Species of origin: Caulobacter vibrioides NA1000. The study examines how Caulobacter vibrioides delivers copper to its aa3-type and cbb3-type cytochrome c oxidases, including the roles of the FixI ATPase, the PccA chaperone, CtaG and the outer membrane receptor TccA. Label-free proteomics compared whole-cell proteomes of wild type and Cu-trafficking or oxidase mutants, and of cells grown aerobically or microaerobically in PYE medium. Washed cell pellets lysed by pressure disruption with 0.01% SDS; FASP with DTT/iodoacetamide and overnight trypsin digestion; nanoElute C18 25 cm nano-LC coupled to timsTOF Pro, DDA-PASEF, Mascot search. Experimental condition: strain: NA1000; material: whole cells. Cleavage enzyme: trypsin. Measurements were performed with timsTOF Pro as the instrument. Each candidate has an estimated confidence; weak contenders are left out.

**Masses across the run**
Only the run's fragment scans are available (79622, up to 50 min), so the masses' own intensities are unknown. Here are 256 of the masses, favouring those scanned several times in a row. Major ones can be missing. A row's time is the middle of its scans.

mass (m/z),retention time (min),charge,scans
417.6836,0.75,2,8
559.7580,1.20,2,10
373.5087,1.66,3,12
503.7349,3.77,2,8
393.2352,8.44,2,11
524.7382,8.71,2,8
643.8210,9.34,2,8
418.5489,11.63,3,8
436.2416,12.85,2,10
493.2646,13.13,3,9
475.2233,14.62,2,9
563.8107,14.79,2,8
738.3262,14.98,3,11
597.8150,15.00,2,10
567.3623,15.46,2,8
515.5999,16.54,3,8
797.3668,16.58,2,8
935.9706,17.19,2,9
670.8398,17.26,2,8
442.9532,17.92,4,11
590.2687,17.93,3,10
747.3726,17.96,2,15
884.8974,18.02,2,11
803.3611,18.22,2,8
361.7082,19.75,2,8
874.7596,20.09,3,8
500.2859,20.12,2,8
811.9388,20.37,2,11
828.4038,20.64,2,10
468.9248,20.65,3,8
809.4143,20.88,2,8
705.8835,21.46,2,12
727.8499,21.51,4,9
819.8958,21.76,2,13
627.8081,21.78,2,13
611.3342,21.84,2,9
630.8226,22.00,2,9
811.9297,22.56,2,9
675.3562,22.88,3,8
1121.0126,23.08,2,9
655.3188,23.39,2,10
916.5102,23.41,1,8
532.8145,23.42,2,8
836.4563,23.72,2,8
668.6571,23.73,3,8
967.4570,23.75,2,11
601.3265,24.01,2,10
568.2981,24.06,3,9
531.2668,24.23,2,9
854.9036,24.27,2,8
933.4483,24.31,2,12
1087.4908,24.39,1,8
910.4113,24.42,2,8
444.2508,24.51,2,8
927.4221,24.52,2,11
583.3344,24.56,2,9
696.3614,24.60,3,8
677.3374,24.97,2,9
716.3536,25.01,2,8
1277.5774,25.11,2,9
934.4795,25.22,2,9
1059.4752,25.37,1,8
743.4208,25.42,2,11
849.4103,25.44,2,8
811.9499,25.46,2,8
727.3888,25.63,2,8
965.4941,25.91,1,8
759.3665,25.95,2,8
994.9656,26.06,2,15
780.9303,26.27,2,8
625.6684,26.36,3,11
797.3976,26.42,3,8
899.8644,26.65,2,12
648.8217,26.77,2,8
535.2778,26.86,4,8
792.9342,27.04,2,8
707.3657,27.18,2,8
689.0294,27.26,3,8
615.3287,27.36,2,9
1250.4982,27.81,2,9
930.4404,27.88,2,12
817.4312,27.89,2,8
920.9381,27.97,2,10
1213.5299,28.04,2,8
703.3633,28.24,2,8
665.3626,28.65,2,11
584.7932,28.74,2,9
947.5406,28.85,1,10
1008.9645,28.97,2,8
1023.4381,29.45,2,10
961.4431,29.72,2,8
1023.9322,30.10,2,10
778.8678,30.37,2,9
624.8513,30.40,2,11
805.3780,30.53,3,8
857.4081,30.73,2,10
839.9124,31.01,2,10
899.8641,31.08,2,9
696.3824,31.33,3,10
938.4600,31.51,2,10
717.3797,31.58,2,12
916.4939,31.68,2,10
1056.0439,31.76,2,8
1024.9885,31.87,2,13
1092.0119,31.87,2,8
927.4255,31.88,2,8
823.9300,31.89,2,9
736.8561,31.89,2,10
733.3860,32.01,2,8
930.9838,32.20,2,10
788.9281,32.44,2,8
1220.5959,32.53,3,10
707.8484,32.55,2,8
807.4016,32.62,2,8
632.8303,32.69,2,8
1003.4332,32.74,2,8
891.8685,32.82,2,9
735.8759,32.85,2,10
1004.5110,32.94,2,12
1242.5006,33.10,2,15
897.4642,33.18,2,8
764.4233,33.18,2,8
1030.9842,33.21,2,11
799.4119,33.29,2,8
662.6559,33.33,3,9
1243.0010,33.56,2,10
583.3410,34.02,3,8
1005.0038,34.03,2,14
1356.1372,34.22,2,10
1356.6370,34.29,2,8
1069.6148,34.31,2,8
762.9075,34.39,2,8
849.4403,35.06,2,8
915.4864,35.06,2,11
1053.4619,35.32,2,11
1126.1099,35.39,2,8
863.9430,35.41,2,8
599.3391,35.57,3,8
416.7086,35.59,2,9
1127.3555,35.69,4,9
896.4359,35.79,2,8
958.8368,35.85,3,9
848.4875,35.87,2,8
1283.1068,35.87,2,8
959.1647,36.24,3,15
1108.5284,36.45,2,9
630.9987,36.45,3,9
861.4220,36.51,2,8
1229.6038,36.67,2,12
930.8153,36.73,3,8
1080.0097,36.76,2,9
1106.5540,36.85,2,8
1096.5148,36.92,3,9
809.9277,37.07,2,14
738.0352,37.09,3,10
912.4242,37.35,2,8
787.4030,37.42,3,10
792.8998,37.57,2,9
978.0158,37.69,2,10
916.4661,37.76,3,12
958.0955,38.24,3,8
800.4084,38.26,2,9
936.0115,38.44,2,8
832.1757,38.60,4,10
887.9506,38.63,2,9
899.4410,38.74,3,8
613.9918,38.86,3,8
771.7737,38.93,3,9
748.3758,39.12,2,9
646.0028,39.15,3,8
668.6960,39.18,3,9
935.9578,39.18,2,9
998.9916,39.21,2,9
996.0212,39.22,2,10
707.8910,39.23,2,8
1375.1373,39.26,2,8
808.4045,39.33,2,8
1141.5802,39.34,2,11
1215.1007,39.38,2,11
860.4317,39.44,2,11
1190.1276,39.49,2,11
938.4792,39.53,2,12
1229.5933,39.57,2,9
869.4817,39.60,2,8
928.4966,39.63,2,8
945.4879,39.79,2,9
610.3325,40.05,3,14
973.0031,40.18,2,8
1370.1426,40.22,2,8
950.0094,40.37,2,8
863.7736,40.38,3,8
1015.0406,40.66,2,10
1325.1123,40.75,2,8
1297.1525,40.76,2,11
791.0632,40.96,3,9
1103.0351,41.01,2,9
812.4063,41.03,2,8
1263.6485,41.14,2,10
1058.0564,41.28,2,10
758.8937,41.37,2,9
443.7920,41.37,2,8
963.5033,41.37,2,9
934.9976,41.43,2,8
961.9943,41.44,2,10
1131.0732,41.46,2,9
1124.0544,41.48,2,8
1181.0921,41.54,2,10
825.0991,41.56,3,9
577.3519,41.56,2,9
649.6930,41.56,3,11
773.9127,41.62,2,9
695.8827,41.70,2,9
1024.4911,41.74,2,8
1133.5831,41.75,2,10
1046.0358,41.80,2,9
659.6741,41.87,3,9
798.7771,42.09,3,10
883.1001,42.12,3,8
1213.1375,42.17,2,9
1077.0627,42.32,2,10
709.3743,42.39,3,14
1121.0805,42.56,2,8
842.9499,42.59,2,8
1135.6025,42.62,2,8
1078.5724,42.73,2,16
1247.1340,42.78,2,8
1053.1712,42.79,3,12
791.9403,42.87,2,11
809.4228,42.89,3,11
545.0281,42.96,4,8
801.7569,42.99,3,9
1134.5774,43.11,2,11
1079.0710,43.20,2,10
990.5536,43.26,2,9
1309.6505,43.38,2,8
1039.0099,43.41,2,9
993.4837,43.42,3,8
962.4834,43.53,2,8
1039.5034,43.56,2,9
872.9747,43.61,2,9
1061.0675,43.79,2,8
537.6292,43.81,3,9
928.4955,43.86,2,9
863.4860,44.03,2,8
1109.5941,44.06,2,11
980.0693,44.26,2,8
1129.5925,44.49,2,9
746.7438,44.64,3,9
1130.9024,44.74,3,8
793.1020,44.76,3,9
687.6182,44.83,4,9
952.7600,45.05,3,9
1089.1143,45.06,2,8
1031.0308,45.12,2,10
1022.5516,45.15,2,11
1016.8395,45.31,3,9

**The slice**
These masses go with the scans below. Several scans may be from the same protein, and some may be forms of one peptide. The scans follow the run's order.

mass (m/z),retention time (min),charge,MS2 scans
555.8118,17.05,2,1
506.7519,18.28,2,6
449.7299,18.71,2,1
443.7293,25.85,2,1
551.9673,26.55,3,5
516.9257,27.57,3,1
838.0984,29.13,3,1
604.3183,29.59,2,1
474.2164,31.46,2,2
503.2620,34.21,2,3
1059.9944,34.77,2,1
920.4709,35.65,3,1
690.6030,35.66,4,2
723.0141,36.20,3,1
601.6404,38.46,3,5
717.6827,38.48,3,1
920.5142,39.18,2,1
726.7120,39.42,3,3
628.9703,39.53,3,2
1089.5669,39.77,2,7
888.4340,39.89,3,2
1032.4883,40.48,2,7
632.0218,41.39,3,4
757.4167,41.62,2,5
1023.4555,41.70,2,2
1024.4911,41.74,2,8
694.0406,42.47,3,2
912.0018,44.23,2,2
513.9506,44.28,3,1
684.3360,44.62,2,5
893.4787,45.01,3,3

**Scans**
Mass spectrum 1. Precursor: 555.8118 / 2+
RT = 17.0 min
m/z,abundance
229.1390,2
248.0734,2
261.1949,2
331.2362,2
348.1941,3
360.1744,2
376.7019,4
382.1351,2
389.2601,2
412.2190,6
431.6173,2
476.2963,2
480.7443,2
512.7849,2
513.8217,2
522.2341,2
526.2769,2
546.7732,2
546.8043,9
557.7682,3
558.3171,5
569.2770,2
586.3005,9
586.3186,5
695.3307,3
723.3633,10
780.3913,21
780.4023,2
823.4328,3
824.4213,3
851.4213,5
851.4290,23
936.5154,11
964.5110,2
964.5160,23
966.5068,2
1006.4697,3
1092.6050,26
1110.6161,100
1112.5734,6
Top candidate: RPGFGAHGALK
How sure: 0.99
Peak labels:
ion	m/z
y3+	331.24
precursor-H2O++	546.80
a6+	558.32
b6-NH3+	569.28
b6+	586.32
b7+	723.36
b8+	780.39
a9+	823.43
b9+	851.43
a10+	936.52
b10+	964.51
precursor+	1110.62

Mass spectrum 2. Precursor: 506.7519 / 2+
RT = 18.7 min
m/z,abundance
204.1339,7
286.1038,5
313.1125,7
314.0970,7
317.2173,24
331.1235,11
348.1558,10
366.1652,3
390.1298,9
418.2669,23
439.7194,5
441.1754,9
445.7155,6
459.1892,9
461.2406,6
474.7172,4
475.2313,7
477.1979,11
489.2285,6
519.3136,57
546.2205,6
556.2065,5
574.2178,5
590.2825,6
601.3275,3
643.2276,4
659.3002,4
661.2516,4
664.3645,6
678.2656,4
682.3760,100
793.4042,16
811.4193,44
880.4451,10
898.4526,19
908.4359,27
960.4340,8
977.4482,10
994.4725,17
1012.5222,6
Top candidate: NSEYTTIGK
How sure: 0.99
Peak labels:
ion	m/z
y2+	204.13
b3-H2O+	313.11
b3-NH3+	314.10
y3+	317.22
b3+	331.12
internal YTT-H2O	348.16
internal YTT	366.17
y4+	418.27
y5+	519.31
y6-H2O+	664.36
b6-H2O+	678.27
y6+	682.38
y7-H2O+	793.40
y7+	811.42
y8-H2O+	880.45
y8+	898.45

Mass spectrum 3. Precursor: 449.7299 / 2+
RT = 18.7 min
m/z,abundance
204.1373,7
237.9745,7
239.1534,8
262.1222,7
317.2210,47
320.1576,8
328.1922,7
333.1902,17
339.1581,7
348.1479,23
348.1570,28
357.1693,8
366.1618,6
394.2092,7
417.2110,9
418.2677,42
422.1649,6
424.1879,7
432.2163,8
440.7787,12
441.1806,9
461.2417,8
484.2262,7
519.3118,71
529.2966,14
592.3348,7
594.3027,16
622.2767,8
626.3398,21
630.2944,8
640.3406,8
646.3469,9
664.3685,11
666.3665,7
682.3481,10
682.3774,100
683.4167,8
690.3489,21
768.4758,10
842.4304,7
Relative to scan 2, the neutral mass is about 114.04 Da lighter. Recurring here: scan 2's y2+, y3+, y4+, y5+ and y6+.
Top candidate: SEYTTIGK
How sure: 0.99
Peak labels:
ion	m/z
y2+	204.14
y3+	317.22
y4+	418.27
y5+	519.31
y6-H2O+	664.37
y6+	682.38

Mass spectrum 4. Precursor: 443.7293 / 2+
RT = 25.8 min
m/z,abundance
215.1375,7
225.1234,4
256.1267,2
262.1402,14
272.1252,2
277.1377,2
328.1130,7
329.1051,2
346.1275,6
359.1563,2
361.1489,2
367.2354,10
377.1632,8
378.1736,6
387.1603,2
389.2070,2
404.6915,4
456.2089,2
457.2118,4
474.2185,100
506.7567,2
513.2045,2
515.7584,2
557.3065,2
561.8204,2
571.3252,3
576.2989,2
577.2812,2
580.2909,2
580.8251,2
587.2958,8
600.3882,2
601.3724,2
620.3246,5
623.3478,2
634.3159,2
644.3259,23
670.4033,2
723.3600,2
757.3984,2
Top candidate: ELGIPDDK
How sure: 0.99
Peak labels:
ion	m/z
a2+	215.14
b2-H2O+	225.12
y2+	262.14
internal PDD	328.11
y3-H2O+	359.16
y3+	377.16
y4-H2O+	456.21
y4+	474.22
y5+	587.30
y6+	644.33
y7+	757.40

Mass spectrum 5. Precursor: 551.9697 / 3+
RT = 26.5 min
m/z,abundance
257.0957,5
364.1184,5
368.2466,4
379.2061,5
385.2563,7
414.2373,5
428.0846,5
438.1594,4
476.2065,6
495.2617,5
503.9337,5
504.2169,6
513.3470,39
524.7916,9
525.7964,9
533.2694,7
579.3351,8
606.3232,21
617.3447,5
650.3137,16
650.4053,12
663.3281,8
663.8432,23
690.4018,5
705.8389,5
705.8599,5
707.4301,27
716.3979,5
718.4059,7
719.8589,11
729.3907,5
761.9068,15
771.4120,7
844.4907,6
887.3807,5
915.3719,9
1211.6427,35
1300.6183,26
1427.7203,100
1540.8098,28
Top candidate: ILTDYGFHGHPLRK
How sure: 0.99
Peak labels:
ion	m/z
y7-NH3++	414.24
y4+	513.35
y9++	524.79
b5+	606.32
y5+	650.41
b6+	663.33
y11++	663.84
y6-NH3+	690.40
y12-NH3++	705.84
y6+	707.43
y13-H2O++	761.91
y7+	844.49
y10+	1211.64
y12+	1427.72
y13+	1540.81

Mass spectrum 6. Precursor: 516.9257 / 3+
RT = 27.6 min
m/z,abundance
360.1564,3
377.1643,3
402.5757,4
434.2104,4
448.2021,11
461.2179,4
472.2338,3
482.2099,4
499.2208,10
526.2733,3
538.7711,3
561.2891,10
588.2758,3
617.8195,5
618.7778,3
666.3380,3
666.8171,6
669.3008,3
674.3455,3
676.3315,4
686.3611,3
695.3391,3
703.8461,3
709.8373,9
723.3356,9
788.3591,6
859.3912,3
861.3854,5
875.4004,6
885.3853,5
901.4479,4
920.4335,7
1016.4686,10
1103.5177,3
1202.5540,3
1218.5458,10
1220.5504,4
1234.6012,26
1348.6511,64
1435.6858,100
Top candidate: LSNGTRPFDIDDAK
How sure: 0.99
Peak labels:
ion	m/z
internal PFD	360.16
y4+	448.20
y9++	538.77
y5+	561.29
y13-NH3++	709.84
y8+	920.43
y11+	1234.60
y12+	1348.65
y13+	1435.69

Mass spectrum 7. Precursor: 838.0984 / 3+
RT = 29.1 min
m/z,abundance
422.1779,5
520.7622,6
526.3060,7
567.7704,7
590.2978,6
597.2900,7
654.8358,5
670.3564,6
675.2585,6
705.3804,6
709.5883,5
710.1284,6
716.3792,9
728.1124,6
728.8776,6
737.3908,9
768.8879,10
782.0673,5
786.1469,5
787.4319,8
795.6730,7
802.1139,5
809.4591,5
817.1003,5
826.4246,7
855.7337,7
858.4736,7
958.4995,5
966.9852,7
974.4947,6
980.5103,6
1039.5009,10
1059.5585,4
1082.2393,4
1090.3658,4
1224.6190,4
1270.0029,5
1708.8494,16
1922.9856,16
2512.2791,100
Top candidate: VVSHAAHAHEPGLFTTAPVPAM(+15.99)QK
How sure: 0.90
Peak labels:
ion	m/z
y5+	590.30
b12++	597.29
y14-NH3++	728.88
y14++	737.39
b15-H2O++	768.89
y9+	958.50
y18++	974.49
b10+	1039.50
y10+	1059.56
b17-H2O+	1708.85
b19+	1922.99
precursor+	2512.28

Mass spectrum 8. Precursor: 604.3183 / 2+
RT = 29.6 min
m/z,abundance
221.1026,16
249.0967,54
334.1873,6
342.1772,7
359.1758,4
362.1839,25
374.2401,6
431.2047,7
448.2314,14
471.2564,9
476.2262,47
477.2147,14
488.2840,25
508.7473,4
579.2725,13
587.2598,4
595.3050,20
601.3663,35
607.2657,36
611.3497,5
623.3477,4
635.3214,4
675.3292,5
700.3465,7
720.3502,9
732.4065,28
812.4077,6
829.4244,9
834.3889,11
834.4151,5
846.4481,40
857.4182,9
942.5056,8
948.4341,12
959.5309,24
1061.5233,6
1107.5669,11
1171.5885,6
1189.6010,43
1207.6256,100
Top candidate: unknown

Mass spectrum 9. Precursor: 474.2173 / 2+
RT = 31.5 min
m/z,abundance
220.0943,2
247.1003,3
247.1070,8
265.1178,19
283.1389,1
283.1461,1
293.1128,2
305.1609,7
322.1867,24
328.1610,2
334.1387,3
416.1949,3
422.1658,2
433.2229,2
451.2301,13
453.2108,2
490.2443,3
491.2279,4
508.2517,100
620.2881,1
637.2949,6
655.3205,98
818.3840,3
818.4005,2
Top candidate: EYFGEFR
How sure: 0.99
Peak labels:
ion	m/z
a2+	265.12
b2+	293.11
y2-NH3+	305.16
y2+	322.19
y5++	328.16
internal FGE	334.14
y3-H2O+	433.22
y3+	451.23
y4-H2O+	490.24
y4-NH3+	491.23
y4+	508.25
y5+	655.32
y6+	818.38

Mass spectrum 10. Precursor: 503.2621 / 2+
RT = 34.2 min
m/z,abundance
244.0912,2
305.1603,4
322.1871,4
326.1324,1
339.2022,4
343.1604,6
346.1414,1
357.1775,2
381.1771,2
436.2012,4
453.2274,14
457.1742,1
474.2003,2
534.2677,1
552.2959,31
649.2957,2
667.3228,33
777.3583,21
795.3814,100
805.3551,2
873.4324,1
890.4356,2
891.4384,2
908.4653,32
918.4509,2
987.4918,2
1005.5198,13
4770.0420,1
Top candidate: PIQDVMFR
How sure: 0.99
Peak labels:
ion	m/z
internal QD	244.09
y2-NH3+	305.16
y2+	322.19
b3+	339.20
internal QDV	343.16
internal DVM	346.14
internal IQD	357.18
y3-NH3+	436.20
y3+	453.23
internal QDVM	474.20
y4+	552.30
y5+	667.32
y6+	795.38
y7-NH3+	891.44
y7+	908.47
precursor+	1005.52

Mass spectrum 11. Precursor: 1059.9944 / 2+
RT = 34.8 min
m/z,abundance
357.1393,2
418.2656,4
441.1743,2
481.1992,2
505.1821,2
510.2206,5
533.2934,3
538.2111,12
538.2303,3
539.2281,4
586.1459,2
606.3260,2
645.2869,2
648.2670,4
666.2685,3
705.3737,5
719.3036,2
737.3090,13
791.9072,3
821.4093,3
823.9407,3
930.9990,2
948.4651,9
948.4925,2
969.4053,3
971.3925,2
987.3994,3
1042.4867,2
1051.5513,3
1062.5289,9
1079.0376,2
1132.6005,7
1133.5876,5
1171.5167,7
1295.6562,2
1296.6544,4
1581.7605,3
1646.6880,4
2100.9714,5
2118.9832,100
Top candidate: TGSYEQASYAIQDTADTVAK
How sure: 0.90
Peak labels:
ion	m/z
y4+	418.27
a5+	510.22
y5+	533.29
b5+	538.21
b6-H2O+	648.27
b6+	666.27
y7+	705.37
b7-H2O+	719.30
b7+	737.31
y9+	948.47
b9-H2O+	969.41
b9+	987.40
y11+	1132.60
b11+	1171.52
y12+	1295.66
y15+	1581.76
precursor+	2118.98

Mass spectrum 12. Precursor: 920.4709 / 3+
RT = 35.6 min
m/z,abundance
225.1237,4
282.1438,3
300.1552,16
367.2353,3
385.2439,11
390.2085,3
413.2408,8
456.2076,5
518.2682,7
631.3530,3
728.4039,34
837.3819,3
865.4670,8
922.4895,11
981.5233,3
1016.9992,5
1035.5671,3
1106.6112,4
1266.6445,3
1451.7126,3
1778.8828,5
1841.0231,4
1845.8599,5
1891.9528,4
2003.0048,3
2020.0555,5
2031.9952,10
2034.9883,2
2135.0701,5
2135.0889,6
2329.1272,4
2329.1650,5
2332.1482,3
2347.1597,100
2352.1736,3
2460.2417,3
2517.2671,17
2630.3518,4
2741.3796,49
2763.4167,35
Compared with scan 4, the neutral mass is about 1872.95 Da heavier. Shifted by that mass: that scan's y2+ to 2135.07 (y22+ here), y4+ to 2347.16 (y24+ here), y5+ to 2460.24 (y25+ here), y6+ to 2517.27 (y26+ here), y7+ to 2630.35 (y27+ here).
Top candidate: ELGIPDDKLNVNGGAC(+57.02)ALGHPIGASGAR
How sure: 0.99
Peak labels:
ion	m/z
b2-H2O+	225.12
b3-H2O+	282.14
b3+	300.16
a4+	385.24
y4+	390.21
b4+	413.24
internal PDDK	456.21
y6+	518.27
y7+	631.35
y8+	728.40
y9+	865.47
y10+	922.49
b9+	981.52
y11+	1035.57
y12+	1106.61
y13+	1266.64
y16+	1451.71
y19+	1778.88
y20+	1891.95
y21-NH3+	2003.00
y21+	2020.06
b20+	2032.00
y22+	2135.07
y24-H2O+	2329.17
y24+	2347.16
b24-H2O+	2352.17
y25+	2460.24
y26+	2517.27
y27+	2630.35

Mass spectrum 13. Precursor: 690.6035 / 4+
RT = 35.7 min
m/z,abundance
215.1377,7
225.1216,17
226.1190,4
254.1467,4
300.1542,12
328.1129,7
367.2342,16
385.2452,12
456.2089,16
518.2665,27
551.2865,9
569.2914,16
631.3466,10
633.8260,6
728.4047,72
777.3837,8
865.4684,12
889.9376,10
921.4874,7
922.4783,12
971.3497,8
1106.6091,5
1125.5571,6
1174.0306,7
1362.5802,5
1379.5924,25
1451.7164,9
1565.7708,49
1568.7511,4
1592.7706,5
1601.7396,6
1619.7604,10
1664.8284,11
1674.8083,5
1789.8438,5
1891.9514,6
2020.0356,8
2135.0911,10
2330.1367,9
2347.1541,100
The same neutral mass as scan 12, at another charge and at about the same time. Recurring here: scan 12's y9+, y10+, y12+, y16+, y20+, y21+, y22+ and y24+.
Top candidate: ELGIPDDKLNVNGGAC(+57.02)ALGHPIGASGAR
How sure: 0.99
Peak labels:
ion	m/z
a2+	215.14
b2-H2O+	225.12
b3+	300.15
internal PDD	328.11
internal PDDK	456.21
y6+	518.27
internal PDDKL	569.29
y7+	631.35
y13++	633.83
y8+	728.40
y9+	865.47
y19++	889.94
y10+	922.48
y12+	1106.61
y23++	1125.56
y16+	1451.72
y17+	1565.77
y18+	1664.83
y20+	1891.95
y21+	2020.04
y22+	2135.09
y24-NH3+	2330.14
y24+	2347.15

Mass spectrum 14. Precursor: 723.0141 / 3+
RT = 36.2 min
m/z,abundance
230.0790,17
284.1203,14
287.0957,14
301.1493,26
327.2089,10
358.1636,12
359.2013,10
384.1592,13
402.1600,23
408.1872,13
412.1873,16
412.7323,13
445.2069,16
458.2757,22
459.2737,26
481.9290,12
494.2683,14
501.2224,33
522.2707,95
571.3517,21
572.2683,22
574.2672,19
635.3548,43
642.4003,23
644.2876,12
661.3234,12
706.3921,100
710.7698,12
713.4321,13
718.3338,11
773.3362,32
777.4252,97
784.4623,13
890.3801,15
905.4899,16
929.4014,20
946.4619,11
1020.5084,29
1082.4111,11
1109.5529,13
Top candidate: DGGVTAANSSSISDGAAALVM(+15.99)TR
How sure: 0.90
Peak labels:
ion	m/z
b3+	230.08
y3-CH4SO+	359.20
b5-H2O+	412.19
y4-CH4SO+	458.28
b6+	501.22
y4+	522.27
b7+	572.27
y5+	635.35
y6+	706.39
y7-CH4SO+	713.43
b9+	773.34
y7+	777.43
y8-CH4SO+	784.46
y9+	905.49
b11-H2O+	929.40
y10+	1020.51

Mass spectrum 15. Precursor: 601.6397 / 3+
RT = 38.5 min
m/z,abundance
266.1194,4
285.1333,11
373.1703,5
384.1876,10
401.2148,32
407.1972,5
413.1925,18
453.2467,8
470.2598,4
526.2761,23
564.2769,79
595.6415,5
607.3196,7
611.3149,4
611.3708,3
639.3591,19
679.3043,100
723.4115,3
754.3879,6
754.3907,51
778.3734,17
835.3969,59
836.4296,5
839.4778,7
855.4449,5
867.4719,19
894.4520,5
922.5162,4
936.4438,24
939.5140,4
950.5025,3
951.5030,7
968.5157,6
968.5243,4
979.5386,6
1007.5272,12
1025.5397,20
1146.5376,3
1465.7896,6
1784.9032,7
Top candidate: FHQLIDLTGVDYPER
How sure: 0.99
Peak labels:
ion	m/z
b2+	285.13
internal TGVD	373.17
y3-NH3+	384.19
y3+	401.21
b3+	413.19
internal QLID	470.26
b4+	526.28
y4+	564.28
precursor-H2O+++	595.64
b11-H2O++	611.31
b5+	639.36
y5+	679.30
b6+	754.39
y6+	778.37
y7+	835.40
a7+	839.48
b7+	867.47
y8+	936.44
b8-H2O+	950.50
b8+	968.52
b9-H2O+	1007.53
b9+	1025.54
y10-H2O+	1146.54

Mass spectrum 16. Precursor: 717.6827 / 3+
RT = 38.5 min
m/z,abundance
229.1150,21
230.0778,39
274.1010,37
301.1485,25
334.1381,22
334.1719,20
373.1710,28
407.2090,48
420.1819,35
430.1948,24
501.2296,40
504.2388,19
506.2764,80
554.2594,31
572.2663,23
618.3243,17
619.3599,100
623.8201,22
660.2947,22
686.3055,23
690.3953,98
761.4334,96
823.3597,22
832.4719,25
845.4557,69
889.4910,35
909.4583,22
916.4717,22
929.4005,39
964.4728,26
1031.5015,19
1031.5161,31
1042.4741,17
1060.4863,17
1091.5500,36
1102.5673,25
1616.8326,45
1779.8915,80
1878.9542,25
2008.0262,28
Against scan 14, this peptide measures about 15.99 Da lighter. Shared peaks include that scan's b3+, b6+ and b7+. Moved by the same mass: that scan's y4+ to 506.28, y5+ to 619.36, y6+ to 690.40, y7+ to 761.43, y9+ to 889.49.
Top candidate: DGGVTAANSSSISDGAAALVMTR
How sure: 0.99
Peak labels:
ion	m/z
b3+	230.08
y3+	407.21
b5+	430.19
b6+	501.23
y4+	506.28
b7-H2O+	554.26
b7+	572.27
y5+	619.36
b8+	686.31
y6+	690.40
y7+	761.43
y8+	832.47
y9+	889.49
b11-H2O+	929.40
b12-H2O+	1042.47
b12+	1060.49
y11+	1091.55
Further peaks fit a co-eluting peptide: SGEVYEQLSHLGGYGLSVEK [z=3] - b3+ 274.10, b4+ 373.17, y15+ 1616.83, y16+ 1779.89, y17+ 1878.95

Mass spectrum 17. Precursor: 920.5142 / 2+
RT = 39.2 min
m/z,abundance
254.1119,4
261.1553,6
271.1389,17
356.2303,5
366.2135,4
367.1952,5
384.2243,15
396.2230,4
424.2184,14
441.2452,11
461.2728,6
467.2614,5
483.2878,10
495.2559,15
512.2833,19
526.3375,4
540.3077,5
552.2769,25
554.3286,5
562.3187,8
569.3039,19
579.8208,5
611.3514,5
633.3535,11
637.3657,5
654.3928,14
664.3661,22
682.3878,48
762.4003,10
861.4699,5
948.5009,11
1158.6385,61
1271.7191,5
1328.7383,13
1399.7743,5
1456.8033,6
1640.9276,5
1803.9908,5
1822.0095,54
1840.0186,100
Top candidate: QAALGAGLPLSVEATTVNK
How sure: 0.99
Peak labels:
ion	m/z
b3-NH3+	254.11
y2+	261.16
b3+	271.14
a4+	356.23
b4-H2O+	366.21
b4-NH3+	367.20
b4+	384.22
b5-NH3+	424.22
b5+	441.25
y4+	461.27
b6-NH3+	495.26
b6+	512.28
b7-NH3+	552.28
y5+	562.32
b7+	569.30
y11++	579.82
y6+	633.35
a8+	654.39
b8+	682.39
y7+	762.40
y8+	861.47
y9+	948.50
y11+	1158.64
y12+	1271.72
y13+	1328.74
y14+	1399.77
y15+	1456.80
y17+	1640.93
precursor+	1840.02

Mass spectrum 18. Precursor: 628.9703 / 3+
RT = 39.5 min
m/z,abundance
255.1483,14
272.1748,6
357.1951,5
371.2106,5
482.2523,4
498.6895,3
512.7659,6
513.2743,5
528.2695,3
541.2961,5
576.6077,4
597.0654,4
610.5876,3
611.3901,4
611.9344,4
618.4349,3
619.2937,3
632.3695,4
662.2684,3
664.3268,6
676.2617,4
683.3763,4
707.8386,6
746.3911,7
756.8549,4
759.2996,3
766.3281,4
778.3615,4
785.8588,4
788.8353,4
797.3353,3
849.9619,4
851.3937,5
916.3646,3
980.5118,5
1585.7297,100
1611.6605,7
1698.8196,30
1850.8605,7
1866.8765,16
Top candidate: WLGNSTSDNFDLFGRR
How sure: 0.90
Peak labels:
ion	m/z
a2+	272.17
b3+	357.20
y3-NH3+	371.21
y8++	512.77
y11++	664.33
y12++	707.84
y6-NH3+	746.39
y14+	1585.73
y15+	1698.82

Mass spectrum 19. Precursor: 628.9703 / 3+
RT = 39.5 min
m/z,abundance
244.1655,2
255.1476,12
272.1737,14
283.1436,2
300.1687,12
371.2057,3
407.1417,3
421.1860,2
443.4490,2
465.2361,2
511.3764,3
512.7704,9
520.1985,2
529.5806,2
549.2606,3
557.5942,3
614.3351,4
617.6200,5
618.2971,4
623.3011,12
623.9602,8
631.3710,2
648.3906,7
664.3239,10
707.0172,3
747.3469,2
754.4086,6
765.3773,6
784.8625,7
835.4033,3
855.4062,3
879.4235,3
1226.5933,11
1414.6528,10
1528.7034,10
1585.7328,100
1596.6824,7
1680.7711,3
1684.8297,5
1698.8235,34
The same precursor as scan 18 and at about the same time. Shared peaks include that scan's y8++, y11++, y14+ and y15+.
Top candidate: WLGNSTSDNFDLFGRR
How sure: 0.99
Peak labels:
ion	m/z
a2+	272.17
b2+	300.17
y8++	512.77
precursor-NH3+++	623.30
y5-NH3+	631.37
y5+	648.39
y11++	664.32
y14-NH3++	784.86
y10+	1226.59
y12+	1414.65
y13+	1528.70
y14+	1585.73
y15+	1698.82

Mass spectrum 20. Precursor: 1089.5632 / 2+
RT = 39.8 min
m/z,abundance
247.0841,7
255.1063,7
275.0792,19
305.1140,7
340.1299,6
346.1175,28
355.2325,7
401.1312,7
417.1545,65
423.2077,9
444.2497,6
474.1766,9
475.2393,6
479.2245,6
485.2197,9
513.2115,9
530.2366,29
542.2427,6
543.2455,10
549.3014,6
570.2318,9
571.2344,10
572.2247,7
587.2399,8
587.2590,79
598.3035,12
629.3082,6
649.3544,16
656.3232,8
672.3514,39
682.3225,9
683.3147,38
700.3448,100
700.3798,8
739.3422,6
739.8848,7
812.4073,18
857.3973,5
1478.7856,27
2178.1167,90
Top candidate: NC(+57.02)AALGIPAGTNIIYTSSVAGK
How sure: 0.90
Peak labels:
ion	m/z
a2+	247.08
b2+	275.08
b3+	346.12
internal ALGI	355.23
b4+	417.15
y5-NH3+	444.25
b5-NH3+	513.21
b5+	530.24
b6-NH3+	570.23
b6+	587.26
y7+	649.35
a7+	672.35
b7-H2O+	682.32
b7-NH3+	683.31
b7+	700.34
y15++	739.88
y8+	812.41
y15+	1478.79
precursor+	2178.12

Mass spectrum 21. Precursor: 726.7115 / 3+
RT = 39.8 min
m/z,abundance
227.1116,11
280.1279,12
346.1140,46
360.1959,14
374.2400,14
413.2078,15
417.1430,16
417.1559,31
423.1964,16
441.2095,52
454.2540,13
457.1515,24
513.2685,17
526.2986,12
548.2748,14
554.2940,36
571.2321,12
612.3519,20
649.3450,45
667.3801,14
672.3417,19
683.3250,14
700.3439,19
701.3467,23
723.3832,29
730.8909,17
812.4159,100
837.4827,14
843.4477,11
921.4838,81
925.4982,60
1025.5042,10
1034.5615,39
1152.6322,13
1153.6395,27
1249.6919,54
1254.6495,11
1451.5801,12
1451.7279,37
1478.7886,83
The same neutral mass as scan 20, at another charge and at about the same time. Recurring here: that scan's b3+, b4+, b7+, y7+, y8+ and y15+.
Top candidate: NC(+57.02)AALGIPAGTNIIYTSSVAGK
How sure: 0.90
Peak labels:
ion	m/z
b3+	346.11
y4+	374.24
b4+	417.16
internal PAGTN	441.21
internal PAGTNI	554.29
y7+	649.35
b7-NH3+	683.33
b7+	700.34
y15-H2O++	730.89
y8+	812.42
y9+	925.50
y11+	1152.63
y15+	1478.79

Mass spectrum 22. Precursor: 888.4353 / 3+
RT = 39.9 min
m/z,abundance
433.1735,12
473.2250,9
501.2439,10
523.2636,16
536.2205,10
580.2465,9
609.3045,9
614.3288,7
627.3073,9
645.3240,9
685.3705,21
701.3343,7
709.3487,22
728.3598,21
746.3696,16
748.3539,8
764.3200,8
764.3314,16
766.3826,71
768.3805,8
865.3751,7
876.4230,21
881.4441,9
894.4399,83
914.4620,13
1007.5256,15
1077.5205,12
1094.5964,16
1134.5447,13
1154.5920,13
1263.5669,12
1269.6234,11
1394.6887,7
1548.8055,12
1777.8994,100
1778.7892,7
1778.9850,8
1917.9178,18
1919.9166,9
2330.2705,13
Top candidate: IGGTASGTTPAYGM(+15.99)IDFIQGSVNYAR
How sure: 0.90
Peak labels:
ion	m/z
internal GM(+15.99)ID	433.17
y4+	523.26
internal PAYGM(+15.99)	536.22
b8-H2O+	627.31
b8+	645.32
b9-H2O+	728.36
b9+	746.37
y7+	766.38
y8-H2O+	876.42
y8+	894.44
b11+	914.46
y9+	1007.53
b12+	1077.52
b13+	1134.54
y10+	1154.59
b14-H2O+	1263.57
y11+	1269.62
y17+	1917.92

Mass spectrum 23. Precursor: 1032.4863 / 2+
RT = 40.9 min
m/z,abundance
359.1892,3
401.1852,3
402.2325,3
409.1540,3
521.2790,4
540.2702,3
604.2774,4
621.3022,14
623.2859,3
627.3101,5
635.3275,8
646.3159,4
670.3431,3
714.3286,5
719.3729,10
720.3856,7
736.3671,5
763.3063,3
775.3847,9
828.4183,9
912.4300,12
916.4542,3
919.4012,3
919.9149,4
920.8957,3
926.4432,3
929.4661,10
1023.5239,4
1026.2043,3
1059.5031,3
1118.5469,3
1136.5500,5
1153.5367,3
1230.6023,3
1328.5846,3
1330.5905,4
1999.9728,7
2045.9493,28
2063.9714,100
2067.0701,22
Top candidate: ILFM(+15.99)NTGPDFPTSSYETK
How sure: 0.99
Peak labels:
ion	m/z
y3-H2O+	359.19
b4+	521.28
y4+	540.27
y5+	627.31
b5+	635.33
y6+	714.33
b6+	736.37
b7-H2O+	775.38
y8+	912.43
y16++	919.40
y9+	1059.50
y12+	1328.58
precursor+	2063.97
Further peaks fit a co-eluting peptide: LTFQMVDDSVTPEDIAAGR [z=2] - b5+ 621.30, y8+ 828.42, y9+ 929.47, y12+ 1230.60

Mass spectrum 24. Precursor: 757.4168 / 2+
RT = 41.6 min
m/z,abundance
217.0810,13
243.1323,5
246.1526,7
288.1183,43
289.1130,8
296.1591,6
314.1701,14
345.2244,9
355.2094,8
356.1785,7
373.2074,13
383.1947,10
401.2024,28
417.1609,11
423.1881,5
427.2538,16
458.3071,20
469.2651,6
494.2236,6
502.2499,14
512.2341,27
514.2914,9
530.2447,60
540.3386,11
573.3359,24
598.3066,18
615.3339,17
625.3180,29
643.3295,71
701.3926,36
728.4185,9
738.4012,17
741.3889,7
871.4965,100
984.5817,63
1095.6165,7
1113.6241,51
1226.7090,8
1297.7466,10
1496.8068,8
Top candidate: SEALELLGQDIVAR
How sure: 0.99
Peak labels:
ion	m/z
b2+	217.08
internal LE	243.13
y2+	246.15
b3+	288.12
internal EAL-H2O	296.16
internal EAL	314.17
y3+	345.22
a4+	373.21
b4-H2O+	383.19
b4+	401.20
internal ALEL	427.25
y4+	458.31
a5+	502.25
b5-H2O+	512.23
b5+	530.24
y5+	573.34
a6+	615.33
b6-H2O+	625.32
b6+	643.33
y6+	701.39
b7-H2O+	738.40
y7-NH3+	741.39
y8+	871.50
y9+	984.58
y10-H2O+	1095.62
y10+	1113.62
y11+	1226.71
y12+	1297.75

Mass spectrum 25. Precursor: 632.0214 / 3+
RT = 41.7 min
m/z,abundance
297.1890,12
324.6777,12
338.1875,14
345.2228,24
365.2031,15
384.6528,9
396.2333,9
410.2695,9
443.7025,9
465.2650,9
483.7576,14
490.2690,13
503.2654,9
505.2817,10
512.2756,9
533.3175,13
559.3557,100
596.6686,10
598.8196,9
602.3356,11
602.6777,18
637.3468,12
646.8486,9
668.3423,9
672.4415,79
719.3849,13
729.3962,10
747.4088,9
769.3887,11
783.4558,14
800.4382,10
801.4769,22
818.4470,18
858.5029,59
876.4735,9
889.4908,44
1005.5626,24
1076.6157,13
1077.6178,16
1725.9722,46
Top candidate: APGVLGHSVAFGELTIVAR
How sure: 0.99
Peak labels:
ion	m/z
y3+	345.22
y5+	559.36
y6+	672.44
b8+	719.38
b9-H2O+	800.44
y7+	801.48
b9+	818.45
y8+	858.50
b10+	889.49
y9+	1005.56
y10+	1076.62
y10+ M+1	1077.62
y17+	1725.97

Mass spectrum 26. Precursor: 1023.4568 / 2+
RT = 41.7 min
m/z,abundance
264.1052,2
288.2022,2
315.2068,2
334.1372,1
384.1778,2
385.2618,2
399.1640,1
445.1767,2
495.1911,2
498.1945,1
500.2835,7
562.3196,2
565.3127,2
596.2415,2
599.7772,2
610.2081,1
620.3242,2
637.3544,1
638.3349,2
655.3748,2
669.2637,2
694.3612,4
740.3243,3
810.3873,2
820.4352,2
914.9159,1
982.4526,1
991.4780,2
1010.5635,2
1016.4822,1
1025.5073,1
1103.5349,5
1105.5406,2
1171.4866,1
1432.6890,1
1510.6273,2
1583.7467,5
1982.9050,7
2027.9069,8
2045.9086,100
Top candidate: EAFDM(+15.99)YGIFFDGHPDLR
How sure: 0.90
Peak labels:
ion	m/z
y2+	288.20
b4-H2O+	445.18
y4+	500.28
b5+	610.21
y5-NH3+	620.32
y6+	694.36
y15-NH3++	914.92
y9+	1103.53
y13+	1583.75
precursor+	2045.91

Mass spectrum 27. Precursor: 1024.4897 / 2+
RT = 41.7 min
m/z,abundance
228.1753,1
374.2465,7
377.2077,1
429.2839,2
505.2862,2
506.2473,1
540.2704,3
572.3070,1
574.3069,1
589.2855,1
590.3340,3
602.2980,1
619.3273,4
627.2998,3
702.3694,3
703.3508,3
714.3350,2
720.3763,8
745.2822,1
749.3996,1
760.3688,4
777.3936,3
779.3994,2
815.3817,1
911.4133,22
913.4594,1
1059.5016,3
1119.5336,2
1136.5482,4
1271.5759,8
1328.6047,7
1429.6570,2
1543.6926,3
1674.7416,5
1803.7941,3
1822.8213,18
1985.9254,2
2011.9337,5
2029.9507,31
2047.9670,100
Against scan 23, the neutral mass is about 15.99 Da lighter. The peaks in common include scan 23's y4+, y5+, y6+, y9+ and y12+. Shifted by that mass, divided by the ion's charge: that scan's b4+ to 505.29, b5+ to 619.33, b6+ to 720.38, y16++ to 911.41.
Top candidate: ILFMNTGPDFPTSSYETK
How sure: 0.99
Peak labels:
ion	m/z
b3+	374.25
y3+	377.21
b4+	505.29
internal LFMN	506.25
y4+	540.27
b5-NH3+	602.30
b5+	619.33
y5+	627.30
b6-H2O+	702.37
b6-NH3+	703.35
y6+	714.34
b6+	720.38
a7+	749.40
b7-NH3+	760.37
b7+	777.39
y7+	815.38
y16++	911.41
y9+	1059.50
b10-NH3+	1119.53
b10+	1136.55
y11+	1271.58
y12+	1328.60
y13+	1429.66
y14+	1543.69
y15+	1674.74
y16-H2O+	1803.79
precursor+	2047.97

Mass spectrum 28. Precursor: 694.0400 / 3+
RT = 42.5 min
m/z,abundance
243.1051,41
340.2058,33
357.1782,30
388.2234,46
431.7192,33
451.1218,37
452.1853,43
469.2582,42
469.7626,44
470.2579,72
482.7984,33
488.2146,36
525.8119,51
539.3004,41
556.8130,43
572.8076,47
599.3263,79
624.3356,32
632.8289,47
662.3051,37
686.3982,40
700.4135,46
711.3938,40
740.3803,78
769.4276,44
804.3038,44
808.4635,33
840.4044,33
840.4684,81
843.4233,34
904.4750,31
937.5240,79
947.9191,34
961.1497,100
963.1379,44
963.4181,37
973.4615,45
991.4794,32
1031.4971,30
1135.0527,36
Top candidate: VEQIIMGC(+57.02)VLPAGLGQAPAR
How sure: 0.90
Peak labels:
ion	m/z
b3+	357.18
y10++	469.26
y10++ M+1	469.76
b4+	470.26
y11++	525.81
y6+	599.33
y8+	769.43
y9+	840.47
y10+	937.52

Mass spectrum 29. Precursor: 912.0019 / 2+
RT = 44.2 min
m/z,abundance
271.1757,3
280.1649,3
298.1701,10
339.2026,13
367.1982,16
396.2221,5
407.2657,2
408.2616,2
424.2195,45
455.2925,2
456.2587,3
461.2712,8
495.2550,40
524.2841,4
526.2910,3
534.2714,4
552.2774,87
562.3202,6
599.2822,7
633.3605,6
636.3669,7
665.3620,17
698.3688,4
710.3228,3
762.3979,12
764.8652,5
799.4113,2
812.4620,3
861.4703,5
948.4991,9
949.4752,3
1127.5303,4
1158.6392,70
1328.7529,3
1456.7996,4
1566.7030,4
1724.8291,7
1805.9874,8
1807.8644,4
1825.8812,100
Relative to scan 17, this peptide measures about 17.02 Da lighter. Recurring here: scan 17's y5+, y6+, y7+, y8+, y9+, y11+, y13+ and y15+. Moved by the same mass: that scan's b4+ to 367.20, b5+ to 424.22, b6+ to 495.26, b7+ to 552.28, b8+ to 665.36.
Top candidate: (-17.03)-QAALGAGLPLSVEATTVNK
How sure: 0.99
Peak labels:
ion	m/z
a4+	339.20
b4+	367.20
a5+	396.22
b5+	424.22
y4+	461.27
b6+	495.26
a7+	524.28
internal PLSVE	526.29
b7-H2O+	534.27
b7+	552.28
y5+	562.32
y6+	633.36
y12++	636.37
b8+	665.36
y7+	762.40
y17-NH3++	812.46
y8+	861.47
y9+	948.50
y11+	1158.64
y13+	1328.75
y15+	1456.80

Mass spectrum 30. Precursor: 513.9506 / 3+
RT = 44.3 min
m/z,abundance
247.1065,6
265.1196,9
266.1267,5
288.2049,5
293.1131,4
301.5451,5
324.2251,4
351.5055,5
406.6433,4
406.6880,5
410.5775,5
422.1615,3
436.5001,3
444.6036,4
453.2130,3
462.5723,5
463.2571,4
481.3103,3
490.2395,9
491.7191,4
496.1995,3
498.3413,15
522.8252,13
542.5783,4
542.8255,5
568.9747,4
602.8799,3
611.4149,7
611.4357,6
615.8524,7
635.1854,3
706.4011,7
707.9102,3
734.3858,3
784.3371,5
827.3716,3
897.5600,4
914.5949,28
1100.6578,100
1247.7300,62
Relative to scan 9, this peptide measures about 592.41 Da heavier. Shared peaks include scan 9's b2+. Shifted by that mass: scan 9's y2+ to 914.59 (y7+ here), y4+ to 1100.66 (y9+ here), y5+ to 1247.73 (y10+ here).
Top candidate: EYFGEFRLPLLR
How sure: 0.99
Peak labels:
ion	m/z
a2+	265.12
y2+	288.20
b2+	293.11
y4-NH3+	481.31
internal GEFR	490.24
y4+	498.34
y10-NH3++	615.85
y7-NH3+	897.56
y7+	914.59
y9+	1100.66
y10+	1247.73

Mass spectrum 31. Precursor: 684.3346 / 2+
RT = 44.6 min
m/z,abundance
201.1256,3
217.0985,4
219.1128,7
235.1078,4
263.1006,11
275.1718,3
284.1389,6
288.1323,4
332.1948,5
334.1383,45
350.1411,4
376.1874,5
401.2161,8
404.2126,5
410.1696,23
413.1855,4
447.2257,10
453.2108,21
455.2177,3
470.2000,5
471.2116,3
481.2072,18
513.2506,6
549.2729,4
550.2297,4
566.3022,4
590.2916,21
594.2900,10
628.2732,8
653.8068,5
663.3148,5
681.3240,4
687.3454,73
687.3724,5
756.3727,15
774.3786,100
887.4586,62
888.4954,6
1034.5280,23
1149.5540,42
Top candidate: AFDFLSPWEGAK
How sure: 0.99
Peak labels:
ion	m/z
y2-NH3+	201.13
b2+	219.11
internal FD-CO	235.11
internal FD	263.10
y3+	275.17
internal PW	284.14
b3+	334.14
internal DFL	376.19
y4+	404.21
internal FDF	410.17
a4+	453.21
internal PWEG	470.20
b4+	481.21
y5+	590.29
b5+	594.29
b6-H2O+	663.31
b6+	681.32
y6+	687.35
y7-H2O+	756.37
y7+	774.38
y8+	887.46
y9+	1034.53
y10+	1149.55

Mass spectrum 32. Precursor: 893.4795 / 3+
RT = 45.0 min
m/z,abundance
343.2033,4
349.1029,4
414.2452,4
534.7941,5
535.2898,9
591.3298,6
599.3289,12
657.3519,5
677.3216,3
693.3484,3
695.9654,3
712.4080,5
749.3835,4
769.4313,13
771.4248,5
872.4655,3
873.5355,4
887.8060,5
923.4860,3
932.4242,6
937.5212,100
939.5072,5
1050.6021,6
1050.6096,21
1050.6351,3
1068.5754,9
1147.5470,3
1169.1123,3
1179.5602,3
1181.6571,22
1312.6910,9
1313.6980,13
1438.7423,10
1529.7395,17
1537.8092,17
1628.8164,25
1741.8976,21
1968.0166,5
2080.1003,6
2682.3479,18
Relative to scan 28, the neutral mass is about 598.32 Da heavier. Recurring here: that scan's y6+, y8+ and y10+. Shifted by that mass: that scan's b4+ to 1068.58 (b11+ here).
Top candidate: AGVAGDKVEQIIMGC(+57.02)VLPAGLGQAPAR
How sure: 0.90
Peak labels:
ion	m/z
y3+	343.20
y4+	414.25
b11++	534.79
b12++	591.33
y6+	599.33
y7+	712.41
y15++	749.38
y8+	769.43
precursor-NH3+++	887.81
y10+	937.52
y11+	1050.60
b11+	1068.58
b12+	1181.66
b13+	1312.69
b13+ M+1	1313.70
b15+	1529.74
b16+	1628.82
b17+	1741.90
b21+	2080.10

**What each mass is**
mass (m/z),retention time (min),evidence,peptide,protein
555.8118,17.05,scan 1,RPGFGAHGALK,Dioxygenase (A0A0H3C6L9)
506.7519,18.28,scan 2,NSEYTTIGK,chvT
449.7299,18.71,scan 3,SEYTTIGK,chvT
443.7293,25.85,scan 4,ELGIPDDK,Acetyl-CoA acetyltransferase (A0A0H3C4Z7)
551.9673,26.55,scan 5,ILTDYGFHGHPLRK,nuoC
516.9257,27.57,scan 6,LSNGTRPFDIDDAK,chvT
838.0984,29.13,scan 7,VVSHAAHAHEPGLFTTAPVPAM(+15.99)QK,Acetyl-CoA acetyltransferase (A0A0H3C4Z7)
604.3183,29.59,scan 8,unlabelled,-
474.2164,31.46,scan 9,EYFGEFR,chvT
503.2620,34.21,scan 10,PIQDVMFR,chvT
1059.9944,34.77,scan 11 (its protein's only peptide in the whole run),TGSYEQASYAIQDTADTVAK,Uncharacterized protein (A0A0H3C5Z0) (rests on one peptide)
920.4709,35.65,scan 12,ELGIPDDKLNVNGGAC(+57.02)ALGHPIGASGAR,Acetyl-CoA acetyltransferase (A0A0H3C4Z7)
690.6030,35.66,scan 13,ELGIPDDKLNVNGGAC(+57.02)ALGHPIGASGAR,Acetyl-CoA acetyltransferase (A0A0H3C4Z7)
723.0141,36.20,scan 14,DGGVTAANSSSISDGAAALVM(+15.99)TR,Acetyl-CoA acetyltransferase (A0A0H3C4Z7)
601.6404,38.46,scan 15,FHQLIDLTGVDYPER,nuoC
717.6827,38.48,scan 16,DGGVTAANSSSISDGAAALVMTR,Acetyl-CoA acetyltransferase (A0A0H3C4Z7)
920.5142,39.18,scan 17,QAALGAGLPLSVEATTVNK,Acetyl-CoA acetyltransferase (A0A0H3C4Z7)
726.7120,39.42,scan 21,NC(+57.02)AALGIPAGTNIIYTSSVAGK,chvT
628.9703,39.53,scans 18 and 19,WLGNSTSDNFDLFGRR,chvT
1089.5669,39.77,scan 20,NC(+57.02)AALGIPAGTNIIYTSSVAGK,chvT
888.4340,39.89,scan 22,IGGTASGTTPAYGM(+15.99)IDFIQGSVNYAR,chvT
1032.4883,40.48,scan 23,ILFM(+15.99)NTGPDFPTSSYETK,chvT
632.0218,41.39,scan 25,APGVLGHSVAFGELTIVAR,nuoC
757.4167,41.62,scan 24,SEALELLGQDIVAR,nuoC
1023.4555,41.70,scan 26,EAFDM(+15.99)YGIFFDGHPDLR,nuoC
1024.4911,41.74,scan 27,ILFMNTGPDFPTSSYETK,chvT
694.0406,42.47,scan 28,VEQIIMGC(+57.02)VLPAGLGQAPAR,Acetyl-CoA acetyltransferase (A0A0H3C4Z7)
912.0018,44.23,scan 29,(-17.03)-QAALGAGLPLSVEATTVNK,Acetyl-CoA acetyltransferase (A0A0H3C4Z7)
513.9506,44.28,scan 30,EYFGEFRLPLLR,chvT
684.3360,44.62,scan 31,AFDFLSPWEGAK,nuoC
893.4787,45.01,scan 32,AGVAGDKVEQIIMGC(+57.02)VLPAGLGQAPAR,Acetyl-CoA acetyltransferase (A0A0H3C4Z7)

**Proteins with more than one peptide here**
- Scans 2, 3, 6, 9, 10, 18, 19, 20, 21, 22, 23, 27 and 30: 10 peptides of TonB-dependent outer membrane receptor ChvT (chvT, A0A0H3CCA6). These scans cover residues 676-705, 721-729, 741-748, 798-819, 892-917, 1008-1021 and 1069-1084 of its 1093 residues.
- Scans 4, 7, 12, 13, 14, 16, 17, 28, 29 and 32: 7 peptides of Acetyl-CoA acetyltransferase (CCNA_00938, A0A0H3C4Z7). These scans cover residues 44-89, 241-263, 278-301 and 332-359 of its 395 residues.
- Scans 5, 15, 24, 25, 26 and 31: 6 peptides of NADH-quinone oxidoreductase subunit C (nuoC, Q9A6X2). These scans cover residues 2-34, 53-67, 114-130, 132-145 and 176-187 of its 197 residues.